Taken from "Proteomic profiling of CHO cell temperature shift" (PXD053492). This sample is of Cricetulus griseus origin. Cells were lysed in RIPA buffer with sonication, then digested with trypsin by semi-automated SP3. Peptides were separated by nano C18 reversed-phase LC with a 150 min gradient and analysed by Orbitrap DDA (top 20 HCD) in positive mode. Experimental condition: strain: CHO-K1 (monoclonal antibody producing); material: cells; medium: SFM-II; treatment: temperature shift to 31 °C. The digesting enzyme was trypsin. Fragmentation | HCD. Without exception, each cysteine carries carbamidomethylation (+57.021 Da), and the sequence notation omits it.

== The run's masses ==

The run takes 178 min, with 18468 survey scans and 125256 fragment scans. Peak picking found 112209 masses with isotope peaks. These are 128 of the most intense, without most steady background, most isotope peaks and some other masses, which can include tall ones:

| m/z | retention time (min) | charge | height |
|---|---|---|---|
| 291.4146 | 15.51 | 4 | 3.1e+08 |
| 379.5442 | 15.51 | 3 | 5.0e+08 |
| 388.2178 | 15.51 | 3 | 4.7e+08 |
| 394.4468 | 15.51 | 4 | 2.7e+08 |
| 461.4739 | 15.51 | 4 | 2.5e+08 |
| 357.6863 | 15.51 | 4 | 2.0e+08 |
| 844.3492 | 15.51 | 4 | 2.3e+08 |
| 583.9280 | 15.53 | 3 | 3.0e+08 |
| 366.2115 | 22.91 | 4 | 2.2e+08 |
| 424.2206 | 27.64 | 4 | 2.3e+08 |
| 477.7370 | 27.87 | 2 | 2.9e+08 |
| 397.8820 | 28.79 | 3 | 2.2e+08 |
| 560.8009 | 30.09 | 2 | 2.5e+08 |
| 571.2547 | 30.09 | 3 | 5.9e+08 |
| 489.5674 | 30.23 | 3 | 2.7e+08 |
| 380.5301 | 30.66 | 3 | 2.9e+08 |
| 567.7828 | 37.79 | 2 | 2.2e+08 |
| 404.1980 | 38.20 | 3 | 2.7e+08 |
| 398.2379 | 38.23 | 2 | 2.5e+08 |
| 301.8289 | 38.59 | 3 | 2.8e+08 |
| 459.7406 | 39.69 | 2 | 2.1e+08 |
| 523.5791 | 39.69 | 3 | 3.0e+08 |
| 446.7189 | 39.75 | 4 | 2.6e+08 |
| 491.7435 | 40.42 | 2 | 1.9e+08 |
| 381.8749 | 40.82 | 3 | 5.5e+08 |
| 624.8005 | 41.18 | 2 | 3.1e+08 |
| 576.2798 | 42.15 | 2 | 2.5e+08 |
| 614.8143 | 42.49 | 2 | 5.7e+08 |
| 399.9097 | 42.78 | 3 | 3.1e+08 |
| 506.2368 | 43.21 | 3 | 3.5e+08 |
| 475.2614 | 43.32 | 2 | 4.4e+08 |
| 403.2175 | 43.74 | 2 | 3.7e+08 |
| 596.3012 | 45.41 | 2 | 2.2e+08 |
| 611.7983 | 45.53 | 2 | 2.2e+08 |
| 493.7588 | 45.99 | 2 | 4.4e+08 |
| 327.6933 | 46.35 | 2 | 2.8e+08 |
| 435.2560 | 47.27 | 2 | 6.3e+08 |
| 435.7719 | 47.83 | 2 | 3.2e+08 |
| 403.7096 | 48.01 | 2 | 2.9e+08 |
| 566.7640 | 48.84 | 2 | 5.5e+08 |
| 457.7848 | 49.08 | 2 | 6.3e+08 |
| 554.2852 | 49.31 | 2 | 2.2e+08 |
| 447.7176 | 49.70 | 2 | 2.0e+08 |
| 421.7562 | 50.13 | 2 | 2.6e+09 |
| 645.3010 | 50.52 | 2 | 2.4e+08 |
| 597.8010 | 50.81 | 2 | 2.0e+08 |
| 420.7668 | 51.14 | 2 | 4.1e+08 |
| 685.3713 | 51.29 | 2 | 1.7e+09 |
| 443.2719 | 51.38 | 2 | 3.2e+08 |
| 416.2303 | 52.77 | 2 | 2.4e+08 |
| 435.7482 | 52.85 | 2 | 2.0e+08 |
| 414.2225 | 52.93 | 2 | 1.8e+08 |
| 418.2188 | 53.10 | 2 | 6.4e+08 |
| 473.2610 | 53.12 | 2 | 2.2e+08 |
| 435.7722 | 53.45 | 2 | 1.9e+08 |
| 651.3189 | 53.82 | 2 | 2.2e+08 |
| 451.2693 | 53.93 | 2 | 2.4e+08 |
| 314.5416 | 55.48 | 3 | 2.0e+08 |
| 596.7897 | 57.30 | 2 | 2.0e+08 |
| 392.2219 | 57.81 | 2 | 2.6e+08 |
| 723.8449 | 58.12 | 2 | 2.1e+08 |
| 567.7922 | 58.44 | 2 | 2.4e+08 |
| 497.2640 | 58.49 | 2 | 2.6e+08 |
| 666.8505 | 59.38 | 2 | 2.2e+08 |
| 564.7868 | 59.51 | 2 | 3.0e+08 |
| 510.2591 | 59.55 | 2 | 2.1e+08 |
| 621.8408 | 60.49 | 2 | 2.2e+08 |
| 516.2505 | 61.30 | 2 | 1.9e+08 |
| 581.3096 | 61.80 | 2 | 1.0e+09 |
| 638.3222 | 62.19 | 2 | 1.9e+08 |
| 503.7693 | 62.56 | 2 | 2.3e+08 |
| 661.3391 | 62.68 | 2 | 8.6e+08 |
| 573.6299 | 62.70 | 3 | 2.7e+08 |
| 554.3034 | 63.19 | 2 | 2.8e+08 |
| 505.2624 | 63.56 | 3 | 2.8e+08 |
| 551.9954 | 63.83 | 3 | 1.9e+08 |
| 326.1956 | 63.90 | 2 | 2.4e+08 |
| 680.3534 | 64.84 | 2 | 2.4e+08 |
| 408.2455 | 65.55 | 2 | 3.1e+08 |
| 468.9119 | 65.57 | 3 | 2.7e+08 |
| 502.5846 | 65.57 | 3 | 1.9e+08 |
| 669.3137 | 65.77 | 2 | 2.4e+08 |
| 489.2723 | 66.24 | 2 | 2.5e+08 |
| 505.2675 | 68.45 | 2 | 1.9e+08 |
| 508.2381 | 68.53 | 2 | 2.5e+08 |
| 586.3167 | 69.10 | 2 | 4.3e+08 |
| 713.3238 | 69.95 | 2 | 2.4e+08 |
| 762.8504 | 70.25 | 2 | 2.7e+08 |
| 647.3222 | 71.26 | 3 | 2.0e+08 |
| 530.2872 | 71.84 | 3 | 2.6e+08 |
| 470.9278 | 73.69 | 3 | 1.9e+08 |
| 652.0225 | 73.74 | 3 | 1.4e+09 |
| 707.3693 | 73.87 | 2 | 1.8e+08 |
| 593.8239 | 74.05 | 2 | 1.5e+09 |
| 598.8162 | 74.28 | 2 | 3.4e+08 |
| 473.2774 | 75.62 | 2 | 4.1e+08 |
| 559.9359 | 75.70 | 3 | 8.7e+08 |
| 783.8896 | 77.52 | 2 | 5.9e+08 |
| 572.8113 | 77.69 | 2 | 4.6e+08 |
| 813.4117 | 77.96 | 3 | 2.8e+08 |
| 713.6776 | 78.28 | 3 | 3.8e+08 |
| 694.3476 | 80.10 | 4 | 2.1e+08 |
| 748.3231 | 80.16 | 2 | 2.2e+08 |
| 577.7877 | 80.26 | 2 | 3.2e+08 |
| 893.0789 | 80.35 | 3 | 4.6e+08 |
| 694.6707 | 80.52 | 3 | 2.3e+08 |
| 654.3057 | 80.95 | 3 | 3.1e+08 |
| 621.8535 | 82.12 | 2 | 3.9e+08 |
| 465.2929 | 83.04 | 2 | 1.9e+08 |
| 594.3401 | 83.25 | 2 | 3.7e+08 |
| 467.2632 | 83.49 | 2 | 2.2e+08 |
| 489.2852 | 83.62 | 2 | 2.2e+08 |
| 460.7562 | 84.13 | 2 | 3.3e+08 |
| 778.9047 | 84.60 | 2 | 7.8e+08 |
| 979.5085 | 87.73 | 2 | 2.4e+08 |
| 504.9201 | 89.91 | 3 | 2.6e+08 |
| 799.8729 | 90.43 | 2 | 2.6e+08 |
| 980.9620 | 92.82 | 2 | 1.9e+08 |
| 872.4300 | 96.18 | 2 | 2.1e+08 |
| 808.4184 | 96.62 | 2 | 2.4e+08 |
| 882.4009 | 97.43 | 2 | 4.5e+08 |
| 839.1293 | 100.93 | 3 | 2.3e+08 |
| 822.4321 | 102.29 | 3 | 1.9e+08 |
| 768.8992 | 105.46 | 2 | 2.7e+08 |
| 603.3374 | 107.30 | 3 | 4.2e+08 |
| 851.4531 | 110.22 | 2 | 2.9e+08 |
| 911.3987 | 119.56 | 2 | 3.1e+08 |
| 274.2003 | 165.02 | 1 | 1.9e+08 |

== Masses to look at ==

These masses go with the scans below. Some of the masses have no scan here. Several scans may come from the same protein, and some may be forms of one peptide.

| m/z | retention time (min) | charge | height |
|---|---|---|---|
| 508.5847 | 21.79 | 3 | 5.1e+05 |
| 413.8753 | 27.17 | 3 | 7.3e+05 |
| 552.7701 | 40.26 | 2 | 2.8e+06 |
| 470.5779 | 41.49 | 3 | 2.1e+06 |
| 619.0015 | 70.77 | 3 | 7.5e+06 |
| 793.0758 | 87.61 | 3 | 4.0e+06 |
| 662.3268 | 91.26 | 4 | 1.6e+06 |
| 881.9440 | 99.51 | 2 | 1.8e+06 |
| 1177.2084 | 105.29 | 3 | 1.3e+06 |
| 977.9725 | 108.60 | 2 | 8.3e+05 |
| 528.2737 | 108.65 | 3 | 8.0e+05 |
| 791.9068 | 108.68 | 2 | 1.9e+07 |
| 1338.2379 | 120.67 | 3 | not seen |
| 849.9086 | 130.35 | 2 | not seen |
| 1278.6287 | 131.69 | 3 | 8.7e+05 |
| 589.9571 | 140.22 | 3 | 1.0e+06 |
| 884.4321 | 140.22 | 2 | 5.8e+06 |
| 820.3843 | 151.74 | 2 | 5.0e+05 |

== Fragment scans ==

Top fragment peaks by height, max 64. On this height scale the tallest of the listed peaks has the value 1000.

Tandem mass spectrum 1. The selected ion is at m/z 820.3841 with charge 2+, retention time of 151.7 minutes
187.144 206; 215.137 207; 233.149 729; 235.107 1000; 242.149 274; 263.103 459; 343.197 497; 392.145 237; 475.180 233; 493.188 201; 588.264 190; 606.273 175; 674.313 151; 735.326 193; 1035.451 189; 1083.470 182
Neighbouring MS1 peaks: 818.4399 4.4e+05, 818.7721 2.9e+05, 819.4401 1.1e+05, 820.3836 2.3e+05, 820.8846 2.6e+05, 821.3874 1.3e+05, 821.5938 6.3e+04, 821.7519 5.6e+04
Top hit: DFETLENWMLQTL
Match probability: 99%
Peak labels:
187.144 206 ?; 215.137 207 y2-H2O+; 233.149 729 y2+; 235.107 1000 a2+; 242.149 274 int LQ; 263.103 459 b2+; 343.197 497 y3-H2O+; 392.145 237 b3+; 475.180 233 b4-H2O+; 493.188 201 b4+; 588.264 190 b5-H2O+; 606.273 175 b5+; 674.313 151 ?; 735.326 193 b6+; 1035.451 189 b8+; 1083.470 182 ?

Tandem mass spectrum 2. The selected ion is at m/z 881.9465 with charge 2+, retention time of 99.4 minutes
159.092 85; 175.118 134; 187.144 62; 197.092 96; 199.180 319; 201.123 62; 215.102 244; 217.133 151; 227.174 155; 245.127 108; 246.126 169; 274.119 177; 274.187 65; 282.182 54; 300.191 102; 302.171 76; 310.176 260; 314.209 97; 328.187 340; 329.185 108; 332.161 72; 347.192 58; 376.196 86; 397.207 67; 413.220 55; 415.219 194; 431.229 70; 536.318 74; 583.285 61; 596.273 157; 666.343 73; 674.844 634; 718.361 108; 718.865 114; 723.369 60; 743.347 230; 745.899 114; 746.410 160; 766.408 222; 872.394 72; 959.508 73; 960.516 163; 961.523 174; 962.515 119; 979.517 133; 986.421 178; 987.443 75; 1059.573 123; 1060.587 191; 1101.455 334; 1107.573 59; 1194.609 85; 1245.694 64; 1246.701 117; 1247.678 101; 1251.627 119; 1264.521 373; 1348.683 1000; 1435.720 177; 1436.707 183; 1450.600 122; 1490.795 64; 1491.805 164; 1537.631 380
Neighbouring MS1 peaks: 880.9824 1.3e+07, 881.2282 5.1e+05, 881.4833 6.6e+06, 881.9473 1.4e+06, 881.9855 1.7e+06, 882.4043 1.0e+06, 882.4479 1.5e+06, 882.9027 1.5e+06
Top hit: [Acetyl]-ATLSPGSQNVTEYVVR
Match probability: 99%
Peak labels:
159.092 85 ?; 175.118 134 y1+; 187.144 62 ?; 197.092 96 b2-H2O+; 199.180 319 ?; 201.123 62 int LS; 215.102 244 b2+; 217.133 151 ?; 227.174 155 ?; 245.127 108 ?; 246.126 169 ?; 274.119 177 ?; 274.187 65 y2+; 282.182 54 ?; 300.191 102 a3+; 302.171 76 int TLS; 310.176 260 b3-H2O+; 314.209 97 ?; 328.187 340 b3+; 329.185 108 ?; 332.161 72 ?; 347.192 58 ?; 376.196 86 ?; 397.207 67 b4-H2O+; 413.220 55 ?; 415.219 194 b4+; 431.229 70 ?; 536.318 74 y4+; 583.285 61 int PGSQNV; 596.273 157 ?; 666.343 73 ?; 674.844 634 y12++; 718.361 108 y13++; 718.865 114 y13++ iso1; 723.369 60 ?; 743.347 230 ?; 745.899 114 ?; 746.410 160 ?; 766.408 222 y6+; 872.394 72 ?; 959.508 73 ?; 960.516 163 ?; 961.523 174 ?; 962.515 119 ?; 979.517 133 y8+; 986.421 178 ?; 987.443 75 ?; 1059.573 123 ?; 1060.587 191 ?; 1101.455 334 ?; 1107.573 59 y9+; 1194.609 85 y10+; 1245.694 64 ?; 1246.701 117 ?; 1247.678 101 ?; 1251.627 119 y11+; 1264.521 373 ?; 1348.683 1000 y12+; 1435.720 177 y13+; 1436.707 183 ?; 1450.600 122 ?; 1490.795 64 ?; 1491.805 164 ?; 1537.631 380 ?
Probably co-isolated: LISWYDNEFGYSNR/2 at m/z 882.39, with b2+ 227.174, b3+ 314.209, y3+ 376.196, y5+ 596.273, y6+ 743.347, y7+ 872.394, y9+ 1101.455, y10+ 1264.521, y11+ 1450.600, y12+ 1537.631

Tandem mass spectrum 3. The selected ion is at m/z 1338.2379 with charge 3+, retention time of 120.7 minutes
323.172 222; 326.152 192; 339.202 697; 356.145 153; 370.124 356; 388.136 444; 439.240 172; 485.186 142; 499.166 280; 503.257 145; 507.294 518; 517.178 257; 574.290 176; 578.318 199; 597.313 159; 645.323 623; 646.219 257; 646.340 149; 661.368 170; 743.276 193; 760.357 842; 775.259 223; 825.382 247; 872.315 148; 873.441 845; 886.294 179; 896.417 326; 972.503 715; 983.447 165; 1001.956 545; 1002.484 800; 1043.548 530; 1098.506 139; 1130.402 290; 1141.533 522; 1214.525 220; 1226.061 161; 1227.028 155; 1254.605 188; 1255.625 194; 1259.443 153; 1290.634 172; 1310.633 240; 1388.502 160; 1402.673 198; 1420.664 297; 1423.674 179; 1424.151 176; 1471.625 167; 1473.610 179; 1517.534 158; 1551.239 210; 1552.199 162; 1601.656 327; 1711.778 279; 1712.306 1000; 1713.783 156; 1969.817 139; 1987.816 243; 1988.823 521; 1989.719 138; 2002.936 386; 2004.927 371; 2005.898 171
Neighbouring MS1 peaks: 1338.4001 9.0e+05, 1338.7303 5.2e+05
Top hit: no reliable match

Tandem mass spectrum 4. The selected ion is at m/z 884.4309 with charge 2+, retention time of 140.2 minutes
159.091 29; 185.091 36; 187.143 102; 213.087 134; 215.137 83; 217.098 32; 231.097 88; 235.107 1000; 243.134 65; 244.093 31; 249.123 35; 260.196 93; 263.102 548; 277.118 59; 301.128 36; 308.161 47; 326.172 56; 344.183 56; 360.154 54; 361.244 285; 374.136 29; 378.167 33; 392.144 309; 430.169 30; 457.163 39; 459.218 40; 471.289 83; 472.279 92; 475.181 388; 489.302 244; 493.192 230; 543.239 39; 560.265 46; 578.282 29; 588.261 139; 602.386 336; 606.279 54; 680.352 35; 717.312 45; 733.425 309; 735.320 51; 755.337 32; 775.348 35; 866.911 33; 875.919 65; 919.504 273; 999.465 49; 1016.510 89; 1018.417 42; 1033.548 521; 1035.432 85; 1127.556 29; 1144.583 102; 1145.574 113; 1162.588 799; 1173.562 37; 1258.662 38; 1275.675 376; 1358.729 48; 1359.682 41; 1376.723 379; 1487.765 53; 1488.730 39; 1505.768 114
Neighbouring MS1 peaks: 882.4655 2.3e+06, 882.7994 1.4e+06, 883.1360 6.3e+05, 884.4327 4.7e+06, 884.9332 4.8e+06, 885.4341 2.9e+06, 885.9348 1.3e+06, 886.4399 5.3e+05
Against scan 1, this peptide measures about 128.09 Da heavier. The peaks in common include that scan's b2+, b3+, b4+, b5+, b6+ and b8+. Moved by the same mass: scan 1's y2+ to 361.244 (y3+ here).
Top hit: DFETLENWMLQTLK
Match probability: 99%
Peak labels:
159.091 29 immonium W; 185.091 36 ?; 187.143 102 int TL-CO; 213.087 134 int ET-H2O; 215.137 83 int TL; 217.098 32 ?; 231.097 88 int ET; 235.107 1000 a2+; 243.134 65 int LE; 244.093 31 int EN; 249.123 35 int FE-CO; 260.196 93 y2+; 263.102 548 b2+; 277.118 59 int FE; 301.128 36 int NW; 308.161 47 ?; 326.172 56 int ETL-H2O; 344.183 56 int ETL; 360.154 54 int FET-H2O; 361.244 285 y3+; 374.136 29 b3-H2O+; 378.167 33 int FET; 392.144 309 b3+; 430.169 30 int ENW; 457.163 39 ?; 459.218 40 ?; 471.289 83 y4-H2O+; 472.279 92 y4-NH3+; 475.181 388 b4-H2O+; 489.302 244 y4+; 493.192 230 b4+; 543.239 39 ?; 560.265 46 ?; 578.282 29 a5+; 588.261 139 b5-H2O+; 602.386 336 y5+; 606.279 54 b5+; 680.352 35 y11-NH3++; 717.312 45 b6-H2O+; 733.425 309 y6+; 735.320 51 b6+; 755.337 32 ?; 775.348 35 ?; 866.911 33 ?; 875.919 65 p-NH3++; 919.504 273 y7+; 999.465 49 ?; 1016.510 89 ?; 1018.417 42 b8-NH3+; 1033.548 521 y8+; 1035.432 85 b8+; 1127.556 29 ?; 1144.583 102 y9-H2O+; 1145.574 113 y9-NH3+; 1162.588 799 y9+; 1173.562 37 ?; 1258.662 38 ?; 1275.675 376 y10+; 1358.729 48 ?; 1359.682 41 y11-NH3+; 1376.723 379 y11+; 1487.765 53 y12-H2O+; 1488.730 39 y12-NH3+; 1505.768 114 y12+

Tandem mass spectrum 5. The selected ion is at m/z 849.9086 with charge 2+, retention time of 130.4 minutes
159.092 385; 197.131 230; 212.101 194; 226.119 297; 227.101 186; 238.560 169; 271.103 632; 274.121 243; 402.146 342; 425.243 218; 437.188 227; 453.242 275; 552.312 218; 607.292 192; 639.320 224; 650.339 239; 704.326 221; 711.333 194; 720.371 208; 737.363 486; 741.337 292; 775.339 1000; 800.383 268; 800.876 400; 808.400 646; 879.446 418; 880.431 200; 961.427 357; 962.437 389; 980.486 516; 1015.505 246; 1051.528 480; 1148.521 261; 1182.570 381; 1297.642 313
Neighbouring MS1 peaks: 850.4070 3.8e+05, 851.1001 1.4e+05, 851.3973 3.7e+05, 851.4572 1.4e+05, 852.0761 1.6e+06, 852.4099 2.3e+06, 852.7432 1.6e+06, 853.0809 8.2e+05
Top hit: VPGANLWWPYLMHD
Match probability: 99%
Peak labels:
159.092 385 immonium W; 197.131 230 b2+; 212.101 194 ?; 226.119 297 int PGA; 227.101 186 ?; 238.560 169 ?; 271.103 632 y2+; 274.121 243 ?; 402.146 342 y3+; 425.243 218 ?; 437.188 227 ?; 453.242 275 ?; 552.312 218 b6+; 607.292 192 ?; 639.320 224 ?; 650.339 239 ?; 704.326 221 ?; 711.333 194 ?; 720.371 208 b7-H2O+; 737.363 486 ?; 741.337 292 ?; 775.339 1000 y6+; 800.383 268 y13++; 800.876 400 ?; 808.400 646 ?; 879.446 418 ?; 880.431 200 ?; 961.427 357 y7+; 962.437 389 y7+ iso1; 980.486 516 ?; 1015.505 246 ?; 1051.528 480 ?; 1148.521 261 ?; 1182.570 381 ?; 1297.642 313 ?

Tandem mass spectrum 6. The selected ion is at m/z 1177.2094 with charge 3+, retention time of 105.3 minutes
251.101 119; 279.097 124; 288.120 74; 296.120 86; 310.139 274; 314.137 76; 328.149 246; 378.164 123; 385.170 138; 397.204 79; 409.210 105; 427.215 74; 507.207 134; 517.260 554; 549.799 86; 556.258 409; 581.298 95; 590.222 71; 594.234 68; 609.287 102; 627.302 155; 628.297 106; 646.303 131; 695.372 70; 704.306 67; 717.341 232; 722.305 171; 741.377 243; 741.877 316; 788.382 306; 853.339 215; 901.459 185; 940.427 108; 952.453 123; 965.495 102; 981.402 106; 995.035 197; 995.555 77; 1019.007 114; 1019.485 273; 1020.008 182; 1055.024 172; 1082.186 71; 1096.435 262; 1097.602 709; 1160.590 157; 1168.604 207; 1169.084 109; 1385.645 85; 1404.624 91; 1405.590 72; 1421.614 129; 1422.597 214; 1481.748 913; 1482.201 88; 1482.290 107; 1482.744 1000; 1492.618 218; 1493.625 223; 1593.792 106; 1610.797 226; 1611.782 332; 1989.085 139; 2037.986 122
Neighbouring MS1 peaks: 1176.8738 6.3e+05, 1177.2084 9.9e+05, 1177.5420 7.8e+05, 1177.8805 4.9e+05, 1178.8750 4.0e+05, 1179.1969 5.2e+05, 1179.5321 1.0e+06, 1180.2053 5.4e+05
Top hit: DYVESQMQDPEVAPETVEPSEAPVLAAEPTGDK selected as M+1
Match probability: 99%
Peak labels:
251.101 119 a2+; 279.097 124 b2+; 288.120 74 int SEA; 296.120 86 ?; 310.139 274 int PET-H2O; 314.137 76 int EPS; 328.149 246 int PET; 378.164 123 b3+; 385.170 138 int PSEA; 397.204 79 ?; 409.210 105 ?; 427.215 74 int PETV; 507.207 134 b4+; 517.260 554 y5+; 549.799 86 ?; 556.258 409 int PETVE; 581.298 95 ?; 590.222 71 ?; 594.234 68 b5+; 609.287 102 ?; 627.302 155 ?; 628.297 106 y6-H2O+; 646.303 131 y6+; 695.372 70 ?; 704.306 67 ?; 717.341 232 y7+; 722.305 171 b6+; 741.377 243 y15++; 741.877 316 y15++ iso1; 788.382 306 y8+; 853.339 215 b7+; 901.459 185 y9+; 940.427 108 ?; 952.453 123 ?; 965.495 102 ?; 981.402 106 b8+; 995.035 197 ?; 995.555 77 ?; 1019.007 114 y20++; 1019.485 273 ?; 1020.008 182 ?; 1055.024 172 ?; 1082.186 71 ?; 1096.435 262 b9+; 1097.602 709 y11+; 1160.590 157 ?; 1168.604 207 y12+; 1169.084 109 ?; 1385.645 85 ?; 1404.624 91 ?; 1405.590 72 ?; 1421.614 129 b12+; 1422.597 214 ?; 1481.748 913 y15+; 1482.201 88 ?; 1482.290 107 ?; 1482.744 1000 y15+ iso1; 1492.618 218 b13+; 1493.625 223 b13+ iso1; 1593.792 106 y16-NH3+; 1610.797 226 y16+; 1611.782 332 ?; 1989.085 139 ?; 2037.986 122 ?

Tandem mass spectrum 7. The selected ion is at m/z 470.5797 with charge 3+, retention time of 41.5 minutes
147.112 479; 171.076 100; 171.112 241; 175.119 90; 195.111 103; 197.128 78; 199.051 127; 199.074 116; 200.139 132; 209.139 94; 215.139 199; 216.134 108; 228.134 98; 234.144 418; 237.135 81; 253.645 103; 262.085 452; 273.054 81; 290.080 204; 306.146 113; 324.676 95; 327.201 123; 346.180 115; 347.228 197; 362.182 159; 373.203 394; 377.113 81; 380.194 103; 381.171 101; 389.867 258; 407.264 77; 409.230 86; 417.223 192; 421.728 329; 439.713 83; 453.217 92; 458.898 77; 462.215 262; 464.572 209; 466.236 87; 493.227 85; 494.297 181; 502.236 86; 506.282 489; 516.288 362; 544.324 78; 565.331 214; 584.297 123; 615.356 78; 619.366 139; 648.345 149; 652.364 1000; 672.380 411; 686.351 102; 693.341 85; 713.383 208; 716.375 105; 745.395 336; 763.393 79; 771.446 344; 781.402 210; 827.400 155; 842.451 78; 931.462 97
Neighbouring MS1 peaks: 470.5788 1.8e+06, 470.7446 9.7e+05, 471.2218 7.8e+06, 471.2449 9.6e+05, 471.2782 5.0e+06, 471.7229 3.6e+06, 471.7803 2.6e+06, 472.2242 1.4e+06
Top hit: ELHVSQGDHFIK
Match probability: 90%
Peak labels:
147.112 479 y1+; 171.076 100 ?; 171.112 241 ?; 175.119 90 ?; 195.111 103 ?; 197.128 78 ?; 199.051 127 ?; 199.074 116 ?; 200.139 132 ?; 209.139 94 ?; 215.139 199 a2+; 216.134 108 ?; 228.134 98 ?; 234.144 418 ?; 237.135 81 ?; 253.645 103 ?; 262.085 452 ?; 273.054 81 ?; 290.080 204 ?; 306.146 113 ?; 324.676 95 ?; 327.201 123 ?; 346.180 115 ?; 347.228 197 ?; 362.182 159 b3-H2O+; 373.203 394 ?; 377.113 81 ?; 380.194 103 b3+; 381.171 101 ?; 389.867 258 y10+++; 407.264 77 y3+; 409.230 86 ?; 417.223 192 ?; 421.728 329 ?; 439.713 83 ?; 453.217 92 ?; 458.898 77 ?; 462.215 262 ?; 464.572 209 p-H2O+++; 466.236 87 y8++; 493.227 85 b9-H2O++; 494.297 181 ?; 502.236 86 b9++; 506.282 489 ?; 516.288 362 ?; 544.324 78 y4+; 565.331 214 ?; 584.297 123 y10++; 615.356 78 ?; 619.366 139 ?; 648.345 149 ?; 652.364 1000 ?; 672.380 411 ?; 686.351 102 ?; 693.341 85 ?; 713.383 208 ?; 716.375 105 y6+; 745.395 336 ?; 763.393 79 ?; 771.446 344 ?; 781.402 210 ?; 827.400 155 y7-NH3+; 842.451 78 ?; 931.462 97 y8+

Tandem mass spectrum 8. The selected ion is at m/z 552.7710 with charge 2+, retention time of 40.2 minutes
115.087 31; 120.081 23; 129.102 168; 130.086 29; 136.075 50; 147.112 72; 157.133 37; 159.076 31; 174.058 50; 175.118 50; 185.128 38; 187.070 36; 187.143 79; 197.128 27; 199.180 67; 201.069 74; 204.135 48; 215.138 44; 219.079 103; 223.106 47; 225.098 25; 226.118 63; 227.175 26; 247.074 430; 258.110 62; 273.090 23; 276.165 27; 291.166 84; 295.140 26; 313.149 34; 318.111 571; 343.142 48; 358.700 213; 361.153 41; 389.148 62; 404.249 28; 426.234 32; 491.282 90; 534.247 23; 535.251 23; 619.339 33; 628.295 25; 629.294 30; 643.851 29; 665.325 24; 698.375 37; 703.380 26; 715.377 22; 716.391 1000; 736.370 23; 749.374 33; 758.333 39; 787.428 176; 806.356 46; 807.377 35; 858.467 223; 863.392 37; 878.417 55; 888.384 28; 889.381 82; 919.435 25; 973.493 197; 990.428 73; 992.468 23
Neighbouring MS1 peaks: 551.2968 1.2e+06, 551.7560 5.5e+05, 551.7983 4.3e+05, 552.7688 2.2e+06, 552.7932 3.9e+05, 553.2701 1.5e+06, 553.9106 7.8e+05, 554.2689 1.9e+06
Top hit: MDAAPQSLSGK
Match probability: 99%
Peak labels:
115.087 31 ?; 120.081 23 ?; 129.102 168 y1-H2O+; 130.086 29 y1-NH3+; 136.075 50 ?; 147.112 72 y1+; 157.133 37 ?; 159.076 31 int DA-CO; 174.058 50 ?; 175.118 50 ?; 185.128 38 ?; 187.070 36 int DA; 187.143 79 ?; 197.128 27 ?; 199.180 67 ?; 201.069 74 ?; 204.135 48 y2+; 215.138 44 ?; 219.079 103 a2+; 223.106 47 ?; 225.098 25 ?; 226.118 63 int PQ; 227.175 26 ?; 247.074 430 b2+; 258.110 62 int DAA; 273.090 23 ?; 276.165 27 ?; 291.166 84 y3+; 295.140 26 int PQS-H2O; 313.149 34 int PQS; 318.111 571 b3+; 343.142 48 ?; 358.700 213 y7++; 361.153 41 a4+; 389.148 62 b4+; 404.249 28 y4+; 426.234 32 int PQSL; 491.282 90 y5+; 534.247 23 ?; 535.251 23 ?; 619.339 33 y6+; 628.295 25 ?; 629.294 30 ?; 643.851 29 ?; 665.325 24 ?; 698.375 37 y7-H2O+; 703.380 26 ?; 715.377 22 ?; 716.391 1000 y7+; 736.370 23 ?; 749.374 33 ?; 758.333 39 ?; 787.428 176 y8+; 806.356 46 ?; 807.377 35 ?; 858.467 223 y9+; 863.392 37 ?; 878.417 55 ?; 888.384 28 ?; 889.381 82 ?; 919.435 25 ?; 973.493 197 y10+; 990.428 73 ?; 992.468 23 ?

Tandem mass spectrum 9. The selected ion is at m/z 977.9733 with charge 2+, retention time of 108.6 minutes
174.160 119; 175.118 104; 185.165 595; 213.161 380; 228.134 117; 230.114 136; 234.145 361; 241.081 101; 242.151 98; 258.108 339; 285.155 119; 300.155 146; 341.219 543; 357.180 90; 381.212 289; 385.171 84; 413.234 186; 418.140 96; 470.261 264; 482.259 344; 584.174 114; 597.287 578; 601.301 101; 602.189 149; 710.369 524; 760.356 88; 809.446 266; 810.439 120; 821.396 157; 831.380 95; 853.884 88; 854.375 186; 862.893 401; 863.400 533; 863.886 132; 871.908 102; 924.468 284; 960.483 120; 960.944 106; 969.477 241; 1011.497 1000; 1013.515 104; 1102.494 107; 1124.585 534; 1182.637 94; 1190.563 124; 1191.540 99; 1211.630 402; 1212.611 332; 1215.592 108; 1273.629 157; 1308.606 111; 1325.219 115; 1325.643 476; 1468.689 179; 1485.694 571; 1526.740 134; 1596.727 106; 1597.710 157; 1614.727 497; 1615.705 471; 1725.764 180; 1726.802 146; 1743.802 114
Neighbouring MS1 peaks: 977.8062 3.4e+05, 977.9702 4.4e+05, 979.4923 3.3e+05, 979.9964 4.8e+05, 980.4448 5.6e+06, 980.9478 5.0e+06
Top hit: LVQECNSLSDVLDTFSK
Match probability: 99%
Peak labels:
174.160 119 ?; 175.118 104 ?; 185.165 595 a2+; 213.161 380 b2+; 228.134 117 int VQ; 230.114 136 int QE-CO; 234.145 361 y2+; 241.081 101 ?; 242.151 98 ?; 258.108 339 int QE; 285.155 119 ?; 300.155 146 ?; 341.219 543 b3+; 357.180 90 int VQE; 381.212 289 y3+; 385.171 84 ?; 413.234 186 ?; 418.140 96 int QEC; 470.261 264 b4+; 482.259 344 y4+; 584.174 114 ?; 597.287 578 y5+; 601.301 101 ?; 602.189 149 ?; 710.369 524 y6+; 760.356 88 ?; 809.446 266 y7+; 810.439 120 ?; 821.396 157 ?; 831.380 95 b7+; 853.884 88 ?; 854.375 186 ?; 862.893 401 y15-H2O++; 863.400 533 y15-NH3++; 863.886 132 ?; 871.908 102 y15++; 924.468 284 y8+; 960.483 120 ?; 960.944 106 ?; 969.477 241 p-NH3++; 1011.497 1000 y9+; 1013.515 104 ?; 1102.494 107 ?; 1124.585 534 y10+; 1182.637 94 ?; 1190.563 124 ?; 1191.540 99 ?; 1211.630 402 y11+; 1212.611 332 ?; 1215.592 108 ?; 1273.629 157 ?; 1308.606 111 ?; 1325.219 115 ?; 1325.643 476 y12+; 1468.689 179 y13-NH3+; 1485.694 571 y13+; 1526.740 134 ?; 1596.727 106 y14-H2O+; 1597.710 157 y14-NH3+; 1614.727 497 y14+; 1615.705 471 ?; 1725.764 180 y15-NH3+; 1726.802 146 ?; 1743.802 114 ?

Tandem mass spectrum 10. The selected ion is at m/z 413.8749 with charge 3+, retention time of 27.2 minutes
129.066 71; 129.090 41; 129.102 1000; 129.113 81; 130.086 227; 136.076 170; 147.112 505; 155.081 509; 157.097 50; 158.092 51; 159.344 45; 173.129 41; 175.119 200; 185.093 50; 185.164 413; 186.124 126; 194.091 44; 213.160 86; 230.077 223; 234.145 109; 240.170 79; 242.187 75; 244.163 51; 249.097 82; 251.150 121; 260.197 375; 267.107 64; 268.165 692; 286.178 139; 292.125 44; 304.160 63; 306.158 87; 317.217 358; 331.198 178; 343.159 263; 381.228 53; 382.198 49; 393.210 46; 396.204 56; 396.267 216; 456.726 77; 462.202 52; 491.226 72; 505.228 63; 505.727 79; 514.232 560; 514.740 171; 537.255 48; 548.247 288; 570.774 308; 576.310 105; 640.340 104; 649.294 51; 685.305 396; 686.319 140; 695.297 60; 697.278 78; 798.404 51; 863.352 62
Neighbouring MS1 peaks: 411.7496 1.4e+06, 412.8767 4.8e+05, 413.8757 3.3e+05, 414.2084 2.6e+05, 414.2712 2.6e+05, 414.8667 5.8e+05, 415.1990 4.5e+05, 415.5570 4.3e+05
Top hit: VIDNIHGCPSK
Match probability: 99%
Peak labels:
129.066 71 ?; 129.090 41 ?; 129.102 1000 y1-H2O+; 129.113 81 ?; 130.086 227 y1-NH3+; 136.076 170 ?; 147.112 505 y1+; 155.081 509 ?; 157.097 50 y3-H2O++; 158.092 51 ?; 159.344 45 ?; 173.129 41 ?; 175.119 200 ?; 185.093 50 ?; 185.164 413 a2+; 186.124 126 ?; 194.091 44 ?; 213.160 86 b2+; 230.077 223 ?; 234.145 109 y2+; 240.170 79 ?; 242.187 75 ?; 244.163 51 ?; 249.097 82 ?; 251.150 121 ?; 260.197 375 ?; 267.107 64 ?; 268.165 692 ?; 286.178 139 ?; 292.125 44 ?; 304.160 63 ?; 306.158 87 ?; 317.217 358 ?; 331.198 178 y3+; 343.159 263 y6++; 381.228 53 ?; 382.198 49 ?; 393.210 46 ?; 396.204 56 ?; 396.267 216 ?; 456.726 77 y8++; 462.202 52 ?; 491.226 72 y4+; 505.228 63 y9-H2O++; 505.727 79 y9-NH3++; 514.232 560 y9++; 514.740 171 ?; 537.255 48 ?; 548.247 288 y5+; 570.774 308 y10++; 576.310 105 ?; 640.340 104 ?; 649.294 51 ?; 685.305 396 y6+; 686.319 140 ?; 695.297 60 ?; 697.278 78 ?; 798.404 51 y7+; 863.352 62 ?

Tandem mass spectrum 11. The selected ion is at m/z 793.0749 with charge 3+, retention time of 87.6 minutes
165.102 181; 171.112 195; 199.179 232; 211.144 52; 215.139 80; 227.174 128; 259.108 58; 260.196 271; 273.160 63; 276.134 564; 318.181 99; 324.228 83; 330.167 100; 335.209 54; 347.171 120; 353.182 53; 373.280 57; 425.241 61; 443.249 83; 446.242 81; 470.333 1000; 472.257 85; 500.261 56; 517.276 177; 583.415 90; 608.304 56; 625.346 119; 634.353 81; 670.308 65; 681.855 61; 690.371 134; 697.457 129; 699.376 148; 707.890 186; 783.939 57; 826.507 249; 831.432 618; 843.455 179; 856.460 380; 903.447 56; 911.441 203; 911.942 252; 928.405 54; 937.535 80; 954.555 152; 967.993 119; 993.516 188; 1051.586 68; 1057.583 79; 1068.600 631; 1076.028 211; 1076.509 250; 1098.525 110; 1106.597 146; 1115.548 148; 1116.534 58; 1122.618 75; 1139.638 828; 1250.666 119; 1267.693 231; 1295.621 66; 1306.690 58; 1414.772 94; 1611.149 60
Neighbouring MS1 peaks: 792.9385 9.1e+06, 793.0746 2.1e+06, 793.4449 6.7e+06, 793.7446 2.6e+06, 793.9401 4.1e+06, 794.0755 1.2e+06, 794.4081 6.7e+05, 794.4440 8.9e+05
Top hit: LLSELCPEESIIHPSAQIANR
Match probability: 90%
Peak labels:
165.102 181 ?; 171.112 195 ?; 199.179 232 a2+; 211.144 52 ?; 215.139 80 ?; 227.174 128 b2+; 259.108 58 ?; 260.196 271 ?; 273.160 63 ?; 276.134 564 ?; 318.181 99 ?; 324.228 83 ?; 330.167 100 int LSE; 335.209 54 ?; 347.171 120 ?; 353.182 53 ?; 373.280 57 ?; 425.241 61 b4-H2O+; 443.249 83 b4+; 446.242 81 ?; 470.333 1000 ?; 472.257 85 ?; 500.261 56 ?; 517.276 177 ?; 583.415 90 ?; 608.304 56 ?; 625.346 119 ?; 634.353 81 ?; 670.308 65 ?; 681.855 61 ?; 690.371 134 ?; 697.457 129 ?; 699.376 148 ?; 707.890 186 ?; 783.939 57 ?; 826.507 249 ?; 831.432 618 y15++; 843.455 179 ?; 856.460 380 y8+; 903.447 56 ?; 911.441 203 y16++; 911.942 252 y16++ iso1; 928.405 54 ?; 937.535 80 ?; 954.555 152 ?; 967.993 119 y17++; 993.516 188 y9+; 1051.586 68 ?; 1057.583 79 ?; 1068.600 631 ?; 1076.028 211 y19++; 1076.509 250 ?; 1098.525 110 ?; 1106.597 146 y10+; 1115.548 148 ?; 1116.534 58 ?; 1122.618 75 ?; 1139.638 828 ?; 1250.666 119 ?; 1267.693 231 ?; 1295.621 66 ?; 1306.690 58 ?; 1414.772 94 ?; 1611.149 60 ?

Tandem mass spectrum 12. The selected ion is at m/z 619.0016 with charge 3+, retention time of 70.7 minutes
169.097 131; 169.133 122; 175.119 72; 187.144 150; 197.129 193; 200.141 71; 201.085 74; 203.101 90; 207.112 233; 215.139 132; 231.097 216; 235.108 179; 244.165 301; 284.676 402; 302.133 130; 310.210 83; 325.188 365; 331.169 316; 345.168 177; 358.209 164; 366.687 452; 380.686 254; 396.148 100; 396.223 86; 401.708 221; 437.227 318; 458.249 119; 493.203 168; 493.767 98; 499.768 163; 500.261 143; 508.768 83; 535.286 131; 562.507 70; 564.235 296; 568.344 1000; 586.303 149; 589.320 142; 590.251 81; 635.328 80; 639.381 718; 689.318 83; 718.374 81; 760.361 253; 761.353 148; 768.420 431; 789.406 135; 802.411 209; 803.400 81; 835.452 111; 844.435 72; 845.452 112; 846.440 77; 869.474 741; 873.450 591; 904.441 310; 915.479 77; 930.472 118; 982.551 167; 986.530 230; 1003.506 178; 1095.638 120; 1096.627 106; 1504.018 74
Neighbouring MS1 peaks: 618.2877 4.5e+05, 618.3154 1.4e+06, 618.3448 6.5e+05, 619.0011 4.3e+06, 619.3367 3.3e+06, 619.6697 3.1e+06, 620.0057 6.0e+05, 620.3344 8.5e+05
Top hit: SALQQMPLLALCPAVSR
Match probability: 90%
Peak labels:
169.097 131 ?; 169.133 122 ?; 175.119 72 y1+; 187.144 150 ?; 197.129 193 ?; 200.141 71 ?; 201.085 74 ?; 203.101 90 ?; 207.112 233 ?; 215.139 132 ?; 231.097 216 ?; 235.108 179 ?; 244.165 301 a3+; 284.676 402 ?; 302.133 130 ?; 310.210 83 ?; 325.188 365 ?; 331.169 316 ?; 345.168 177 y6++; 358.209 164 ?; 366.687 452 ?; 380.686 254 ?; 396.148 100 ?; 396.223 86 ?; 401.708 221 y7++; 437.227 318 y8++; 458.249 119 ?; 493.203 168 ?; 493.767 98 y9++; 499.768 163 ?; 500.261 143 ?; 508.768 83 ?; 535.286 131 ?; 562.507 70 ?; 564.235 296 ?; 568.344 1000 ?; 586.303 149 ?; 589.320 142 ?; 590.251 81 ?; 635.328 80 ?; 639.381 718 ?; 689.318 83 y6+; 718.374 81 ?; 760.361 253 ?; 761.353 148 ?; 768.420 431 ?; 789.406 135 ?; 802.411 209 y7+; 803.400 81 ?; 835.452 111 ?; 844.435 72 ?; 845.452 112 ?; 846.440 77 ?; 869.474 741 ?; 873.450 591 y8+; 904.441 310 ?; 915.479 77 ?; 930.472 118 ?; 982.551 167 ?; 986.530 230 y9+; 1003.506 178 ?; 1095.638 120 ?; 1096.627 106 ?; 1504.018 74 ?

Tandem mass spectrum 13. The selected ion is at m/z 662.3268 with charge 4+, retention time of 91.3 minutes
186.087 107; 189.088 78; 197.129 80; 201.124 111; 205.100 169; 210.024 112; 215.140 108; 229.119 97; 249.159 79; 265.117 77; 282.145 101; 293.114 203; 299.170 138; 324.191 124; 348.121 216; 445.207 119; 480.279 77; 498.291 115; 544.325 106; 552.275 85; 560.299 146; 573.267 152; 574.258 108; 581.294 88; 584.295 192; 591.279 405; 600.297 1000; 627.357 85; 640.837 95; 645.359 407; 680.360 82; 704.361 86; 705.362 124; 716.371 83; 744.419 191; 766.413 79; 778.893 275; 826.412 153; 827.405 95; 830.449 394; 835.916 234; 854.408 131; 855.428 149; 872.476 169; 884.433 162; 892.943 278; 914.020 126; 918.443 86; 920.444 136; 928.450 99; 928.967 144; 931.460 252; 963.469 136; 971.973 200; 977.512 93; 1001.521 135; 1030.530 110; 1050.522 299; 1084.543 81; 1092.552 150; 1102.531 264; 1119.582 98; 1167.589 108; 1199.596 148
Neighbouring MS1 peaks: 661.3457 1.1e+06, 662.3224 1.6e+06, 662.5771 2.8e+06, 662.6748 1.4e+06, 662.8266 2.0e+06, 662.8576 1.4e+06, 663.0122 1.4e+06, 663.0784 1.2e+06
Against scan 7, the neutral mass is about 1236.56 Da heavier. The peaks in common include that scan's y4+, y6+, y8+ and y10++.
Top hit: QGLYELSANNFELHVSQGDHFIK
Match probability: 99%
Peak labels:
186.087 107 b2+; 189.088 78 ?; 197.129 80 ?; 201.124 111 ?; 205.100 169 ?; 210.024 112 ?; 215.140 108 ?; 229.119 97 ?; 249.159 79 ?; 265.117 77 ?; 282.145 101 y7+++; 293.114 203 ?; 299.170 138 b3+; 324.191 124 ?; 348.121 216 ?; 445.207 119 b4-NH3+; 480.279 77 ?; 498.291 115 ?; 544.325 106 y4+; 552.275 85 ?; 560.299 146 ?; 573.267 152 b5-H2O+; 574.258 108 ?; 581.294 88 ?; 584.295 192 y10++; 591.279 405 b5+; 600.297 1000 ?; 627.357 85 ?; 640.837 95 y11++; 645.359 407 ?; 680.360 82 ?; 704.361 86 b6+; 705.362 124 y12++; 716.371 83 y6+; 744.419 191 ?; 766.413 79 ?; 778.893 275 y13++; 826.412 153 y7-H2O+; 827.405 95 y7-NH3+; 830.449 394 ?; 835.916 234 y14++; 854.408 131 ?; 855.428 149 ?; 872.476 169 ?; 884.433 162 y15-NH3++; 892.943 278 y15++; 914.020 126 ?; 918.443 86 ?; 920.444 136 ?; 928.450 99 y16++; 928.967 144 ?; 931.460 252 y8+; 963.469 136 ?; 971.973 200 y17++; 977.512 93 ?; 1001.521 135 ?; 1030.530 110 y9+; 1050.522 299 ?; 1084.543 81 ?; 1092.552 150 ?; 1102.531 264 ?; 1119.582 98 ?; 1167.589 108 y10+; 1199.596 148 ?

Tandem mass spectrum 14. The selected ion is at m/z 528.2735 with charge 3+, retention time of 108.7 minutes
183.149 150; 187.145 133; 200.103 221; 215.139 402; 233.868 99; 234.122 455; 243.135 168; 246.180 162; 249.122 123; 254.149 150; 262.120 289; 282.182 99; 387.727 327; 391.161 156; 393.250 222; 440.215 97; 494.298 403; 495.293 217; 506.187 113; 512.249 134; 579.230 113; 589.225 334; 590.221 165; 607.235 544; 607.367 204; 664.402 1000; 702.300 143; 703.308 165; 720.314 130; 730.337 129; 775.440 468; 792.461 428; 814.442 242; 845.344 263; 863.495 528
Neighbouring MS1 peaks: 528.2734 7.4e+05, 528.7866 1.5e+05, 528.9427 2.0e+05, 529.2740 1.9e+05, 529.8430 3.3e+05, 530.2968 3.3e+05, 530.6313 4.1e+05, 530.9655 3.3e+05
Top hit: NFEDTIAQGITFVK
Match probability: 99%
Peak labels:
183.149 150 ?; 187.145 133 int TI-CO; 200.103 221 int AQ; 215.139 402 int TI; 233.868 99 ?; 234.122 455 a2+; 243.135 168 ?; 246.180 162 y2+; 249.122 123 int TF; 254.149 150 ?; 262.120 289 b2+; 282.182 99 ?; 387.727 327 y7-H2O++; 391.161 156 b3+; 393.250 222 y3+; 440.215 97 ?; 494.298 403 y4+; 495.293 217 ?; 506.187 113 b4+; 512.249 134 ?; 579.230 113 ?; 589.225 334 b5-H2O+; 590.221 165 ?; 607.235 544 b5+; 607.367 204 ?; 664.402 1000 y6+; 702.300 143 b6-H2O+; 703.308 165 ?; 720.314 130 b6+; 730.337 129 ?; 775.440 468 y7-NH3+; 792.461 428 y7+; 814.442 242 ?; 845.344 263 ?; 863.495 528 y8+

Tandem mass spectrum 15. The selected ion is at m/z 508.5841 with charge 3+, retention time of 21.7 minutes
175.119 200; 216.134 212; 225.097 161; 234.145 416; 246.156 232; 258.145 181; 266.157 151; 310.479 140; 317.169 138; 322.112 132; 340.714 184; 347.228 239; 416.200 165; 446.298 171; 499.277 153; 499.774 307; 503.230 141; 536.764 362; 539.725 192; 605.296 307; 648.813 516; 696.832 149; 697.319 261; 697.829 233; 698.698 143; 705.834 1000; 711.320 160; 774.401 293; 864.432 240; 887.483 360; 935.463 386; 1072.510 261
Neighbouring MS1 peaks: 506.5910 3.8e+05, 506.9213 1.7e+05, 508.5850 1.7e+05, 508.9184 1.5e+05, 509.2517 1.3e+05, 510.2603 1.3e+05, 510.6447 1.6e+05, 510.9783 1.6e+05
Top hit: INSHHASSEDVLSK
Match probability: 99%
Peak labels:
175.119 200 ?; 216.134 212 y2-H2O+; 225.097 161 int SH; 234.145 416 y2+; 246.156 232 ?; 258.145 181 ?; 266.157 151 ?; 310.479 140 ?; 317.169 138 ?; 322.112 132 ?; 340.714 184 ?; 347.228 239 y3+; 416.200 165 ?; 446.298 171 y4+; 499.277 153 ?; 499.774 307 ?; 503.230 141 ?; 536.764 362 y10++; 539.725 192 b10++; 605.296 307 y11++; 648.813 516 y12++; 696.832 149 y13-H2O++; 697.319 261 y13-NH3++; 697.829 233 ?; 698.698 143 ?; 705.834 1000 y13++; 711.320 160 ?; 774.401 293 ?; 864.432 240 y8+; 887.483 360 ?; 935.463 386 y9+; 1072.510 261 ?

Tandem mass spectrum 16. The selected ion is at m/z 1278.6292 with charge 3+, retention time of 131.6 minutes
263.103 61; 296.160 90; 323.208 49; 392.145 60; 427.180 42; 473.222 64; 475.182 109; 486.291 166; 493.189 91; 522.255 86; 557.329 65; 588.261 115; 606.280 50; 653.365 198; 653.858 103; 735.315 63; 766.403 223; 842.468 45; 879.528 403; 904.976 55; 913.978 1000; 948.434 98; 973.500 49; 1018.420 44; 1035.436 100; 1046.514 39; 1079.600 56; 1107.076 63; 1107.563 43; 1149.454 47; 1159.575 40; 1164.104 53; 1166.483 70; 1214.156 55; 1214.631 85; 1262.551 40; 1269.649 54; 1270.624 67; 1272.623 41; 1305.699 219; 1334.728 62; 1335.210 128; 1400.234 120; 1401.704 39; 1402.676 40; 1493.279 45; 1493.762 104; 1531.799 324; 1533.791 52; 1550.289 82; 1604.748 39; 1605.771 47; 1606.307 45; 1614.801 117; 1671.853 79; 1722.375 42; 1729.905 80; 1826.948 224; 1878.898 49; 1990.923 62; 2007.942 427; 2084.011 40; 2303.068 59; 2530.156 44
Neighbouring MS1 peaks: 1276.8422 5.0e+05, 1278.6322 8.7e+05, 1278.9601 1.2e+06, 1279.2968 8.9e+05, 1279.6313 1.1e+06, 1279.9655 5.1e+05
Relative to scan 4, the neutral mass is about 2066.02 Da heavier. Recurring here: scan 4's b2+, b3+, b4+, b5+, b6+ and b8+.
Top hit: DFETLENWMLQTLKEEPPTPEPEAEPPKAPELK
Match probability: 99%
Peak labels:
263.103 61 b2+; 296.160 90 int PPT; 323.208 49 int PPK; 392.145 60 b3+; 427.180 42 int EPEA; 473.222 64 int ETLE; 475.182 109 b4-H2O+; 486.291 166 y4+; 493.189 91 b4+; 522.255 86 int PPTPE; 557.329 65 y5+; 588.261 115 b5-H2O+; 606.280 50 b5+; 653.365 198 y12++; 653.858 103 ?; 735.315 63 b6+; 766.403 223 y14++; 842.468 45 ?; 879.528 403 y8+; 904.976 55 y17-H2O++; 913.978 1000 y17++; 948.434 98 ?; 973.500 49 ?; 1018.420 44 b8-NH3+; 1035.436 100 b8+; 1046.514 39 ?; 1079.600 56 y10+; 1107.076 63 y20++; 1107.563 43 ?; 1149.454 47 b9-NH3+; 1159.575 40 ?; 1164.104 53 ?; 1166.483 70 b9+; 1214.156 55 y22++; 1214.631 85 ?; 1262.551 40 b10-NH3+; 1269.649 54 y23-NH3++; 1270.624 67 ?; 1272.623 41 p-H2O+++; 1305.699 219 y12+; 1334.728 62 y24++; 1335.210 128 ?; 1400.234 120 y25++; 1401.704 39 ?; 1402.676 40 ?; 1493.279 45 y26++; 1493.762 104 ?; 1531.799 324 y14+; 1533.791 52 ?; 1550.289 82 y27++; 1604.748 39 b13-NH3+; 1605.771 47 ?; 1606.307 45 y28-NH3++; 1614.801 117 y28++; 1671.853 79 ?; 1722.375 42 ?; 1729.905 80 y16+; 1826.948 224 y17+; 1878.898 49 b15+; 1990.923 62 b16-NH3+; 2007.942 427 b16+; 2084.011 40 ?; 2303.068 59 b19+; 2530.156 44 ?

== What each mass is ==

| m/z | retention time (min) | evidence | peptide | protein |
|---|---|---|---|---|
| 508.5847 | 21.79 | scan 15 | INSHHASSEDVLSK | Fastkd2 |
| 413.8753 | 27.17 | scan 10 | VIDNIHGCPSK | Fastkd2 |
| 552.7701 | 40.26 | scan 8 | MDAAPQSLSGK | Gtf2f1 |
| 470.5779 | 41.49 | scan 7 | ELHVSQGDHFIK | Txndc5 |
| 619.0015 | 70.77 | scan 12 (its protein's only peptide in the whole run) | SALQQMPLLALCPAVSR | Cdc14b (rests on one peptide) |
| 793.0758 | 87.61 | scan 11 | LLSELCPEESIIHPSAQIANR | E3 ubiquitin-protein ligase HECTD3 (G3GYR1) |
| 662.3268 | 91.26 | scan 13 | QGLYELSANNFELHVSQGDHFIK | Txndc5 |
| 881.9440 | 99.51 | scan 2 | [Acetyl]-ATLSPGSQNVTEYVVR | Gtf2f1 |
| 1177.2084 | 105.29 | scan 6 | DYVESQMQDPEVAPETVEPSEAPVLAAEPTGDK selected as M+1 | Txndc5 |
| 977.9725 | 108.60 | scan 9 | LVQECNSLSDVLDTFSK | Fastkd2 |
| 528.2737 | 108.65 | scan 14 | NFEDTIAQGITFVK | Txndc5 |
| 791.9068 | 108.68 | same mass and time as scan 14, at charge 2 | NFEDTIAQGITFVK | Txndc5 |
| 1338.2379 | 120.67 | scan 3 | unknown | - |
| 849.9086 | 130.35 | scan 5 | VPGANLWWPYLMHD | Gusb |
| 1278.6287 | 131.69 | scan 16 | DFETLENWMLQTLKEEPPTPEPEAEPPKAPELK | Txndc5 |
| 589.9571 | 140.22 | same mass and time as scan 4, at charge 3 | DFETLENWMLQTLK | Txndc5 |
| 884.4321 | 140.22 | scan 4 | DFETLENWMLQTLK | Txndc5 |
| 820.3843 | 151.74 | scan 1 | DFETLENWMLQTL | Txndc5 |

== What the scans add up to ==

- Scans 1, 4, 6, 7, 13, 14 and 16: 7 peptides of Thioredoxin domain-containing protein 5 (Txndc5, A0A8C2N4D5). These scans cover residues 142-197, 274-306 and 316-329 of its 417 residues.
- Scans 2 and 8: 2 peptides of Transcription initiation factor IIF subunit alpha (Gtf2f1, G3HCK7). These scans cover residues 2-17 and 425-435 of its 508 residues.
- Scans 9, 10 and 15: 3 peptides of FAST kinase domain-containing protein 2 (Fastkd2, G3HDK4). These scans cover residues 118-131, 143-159 and 354-364 of its 688 residues.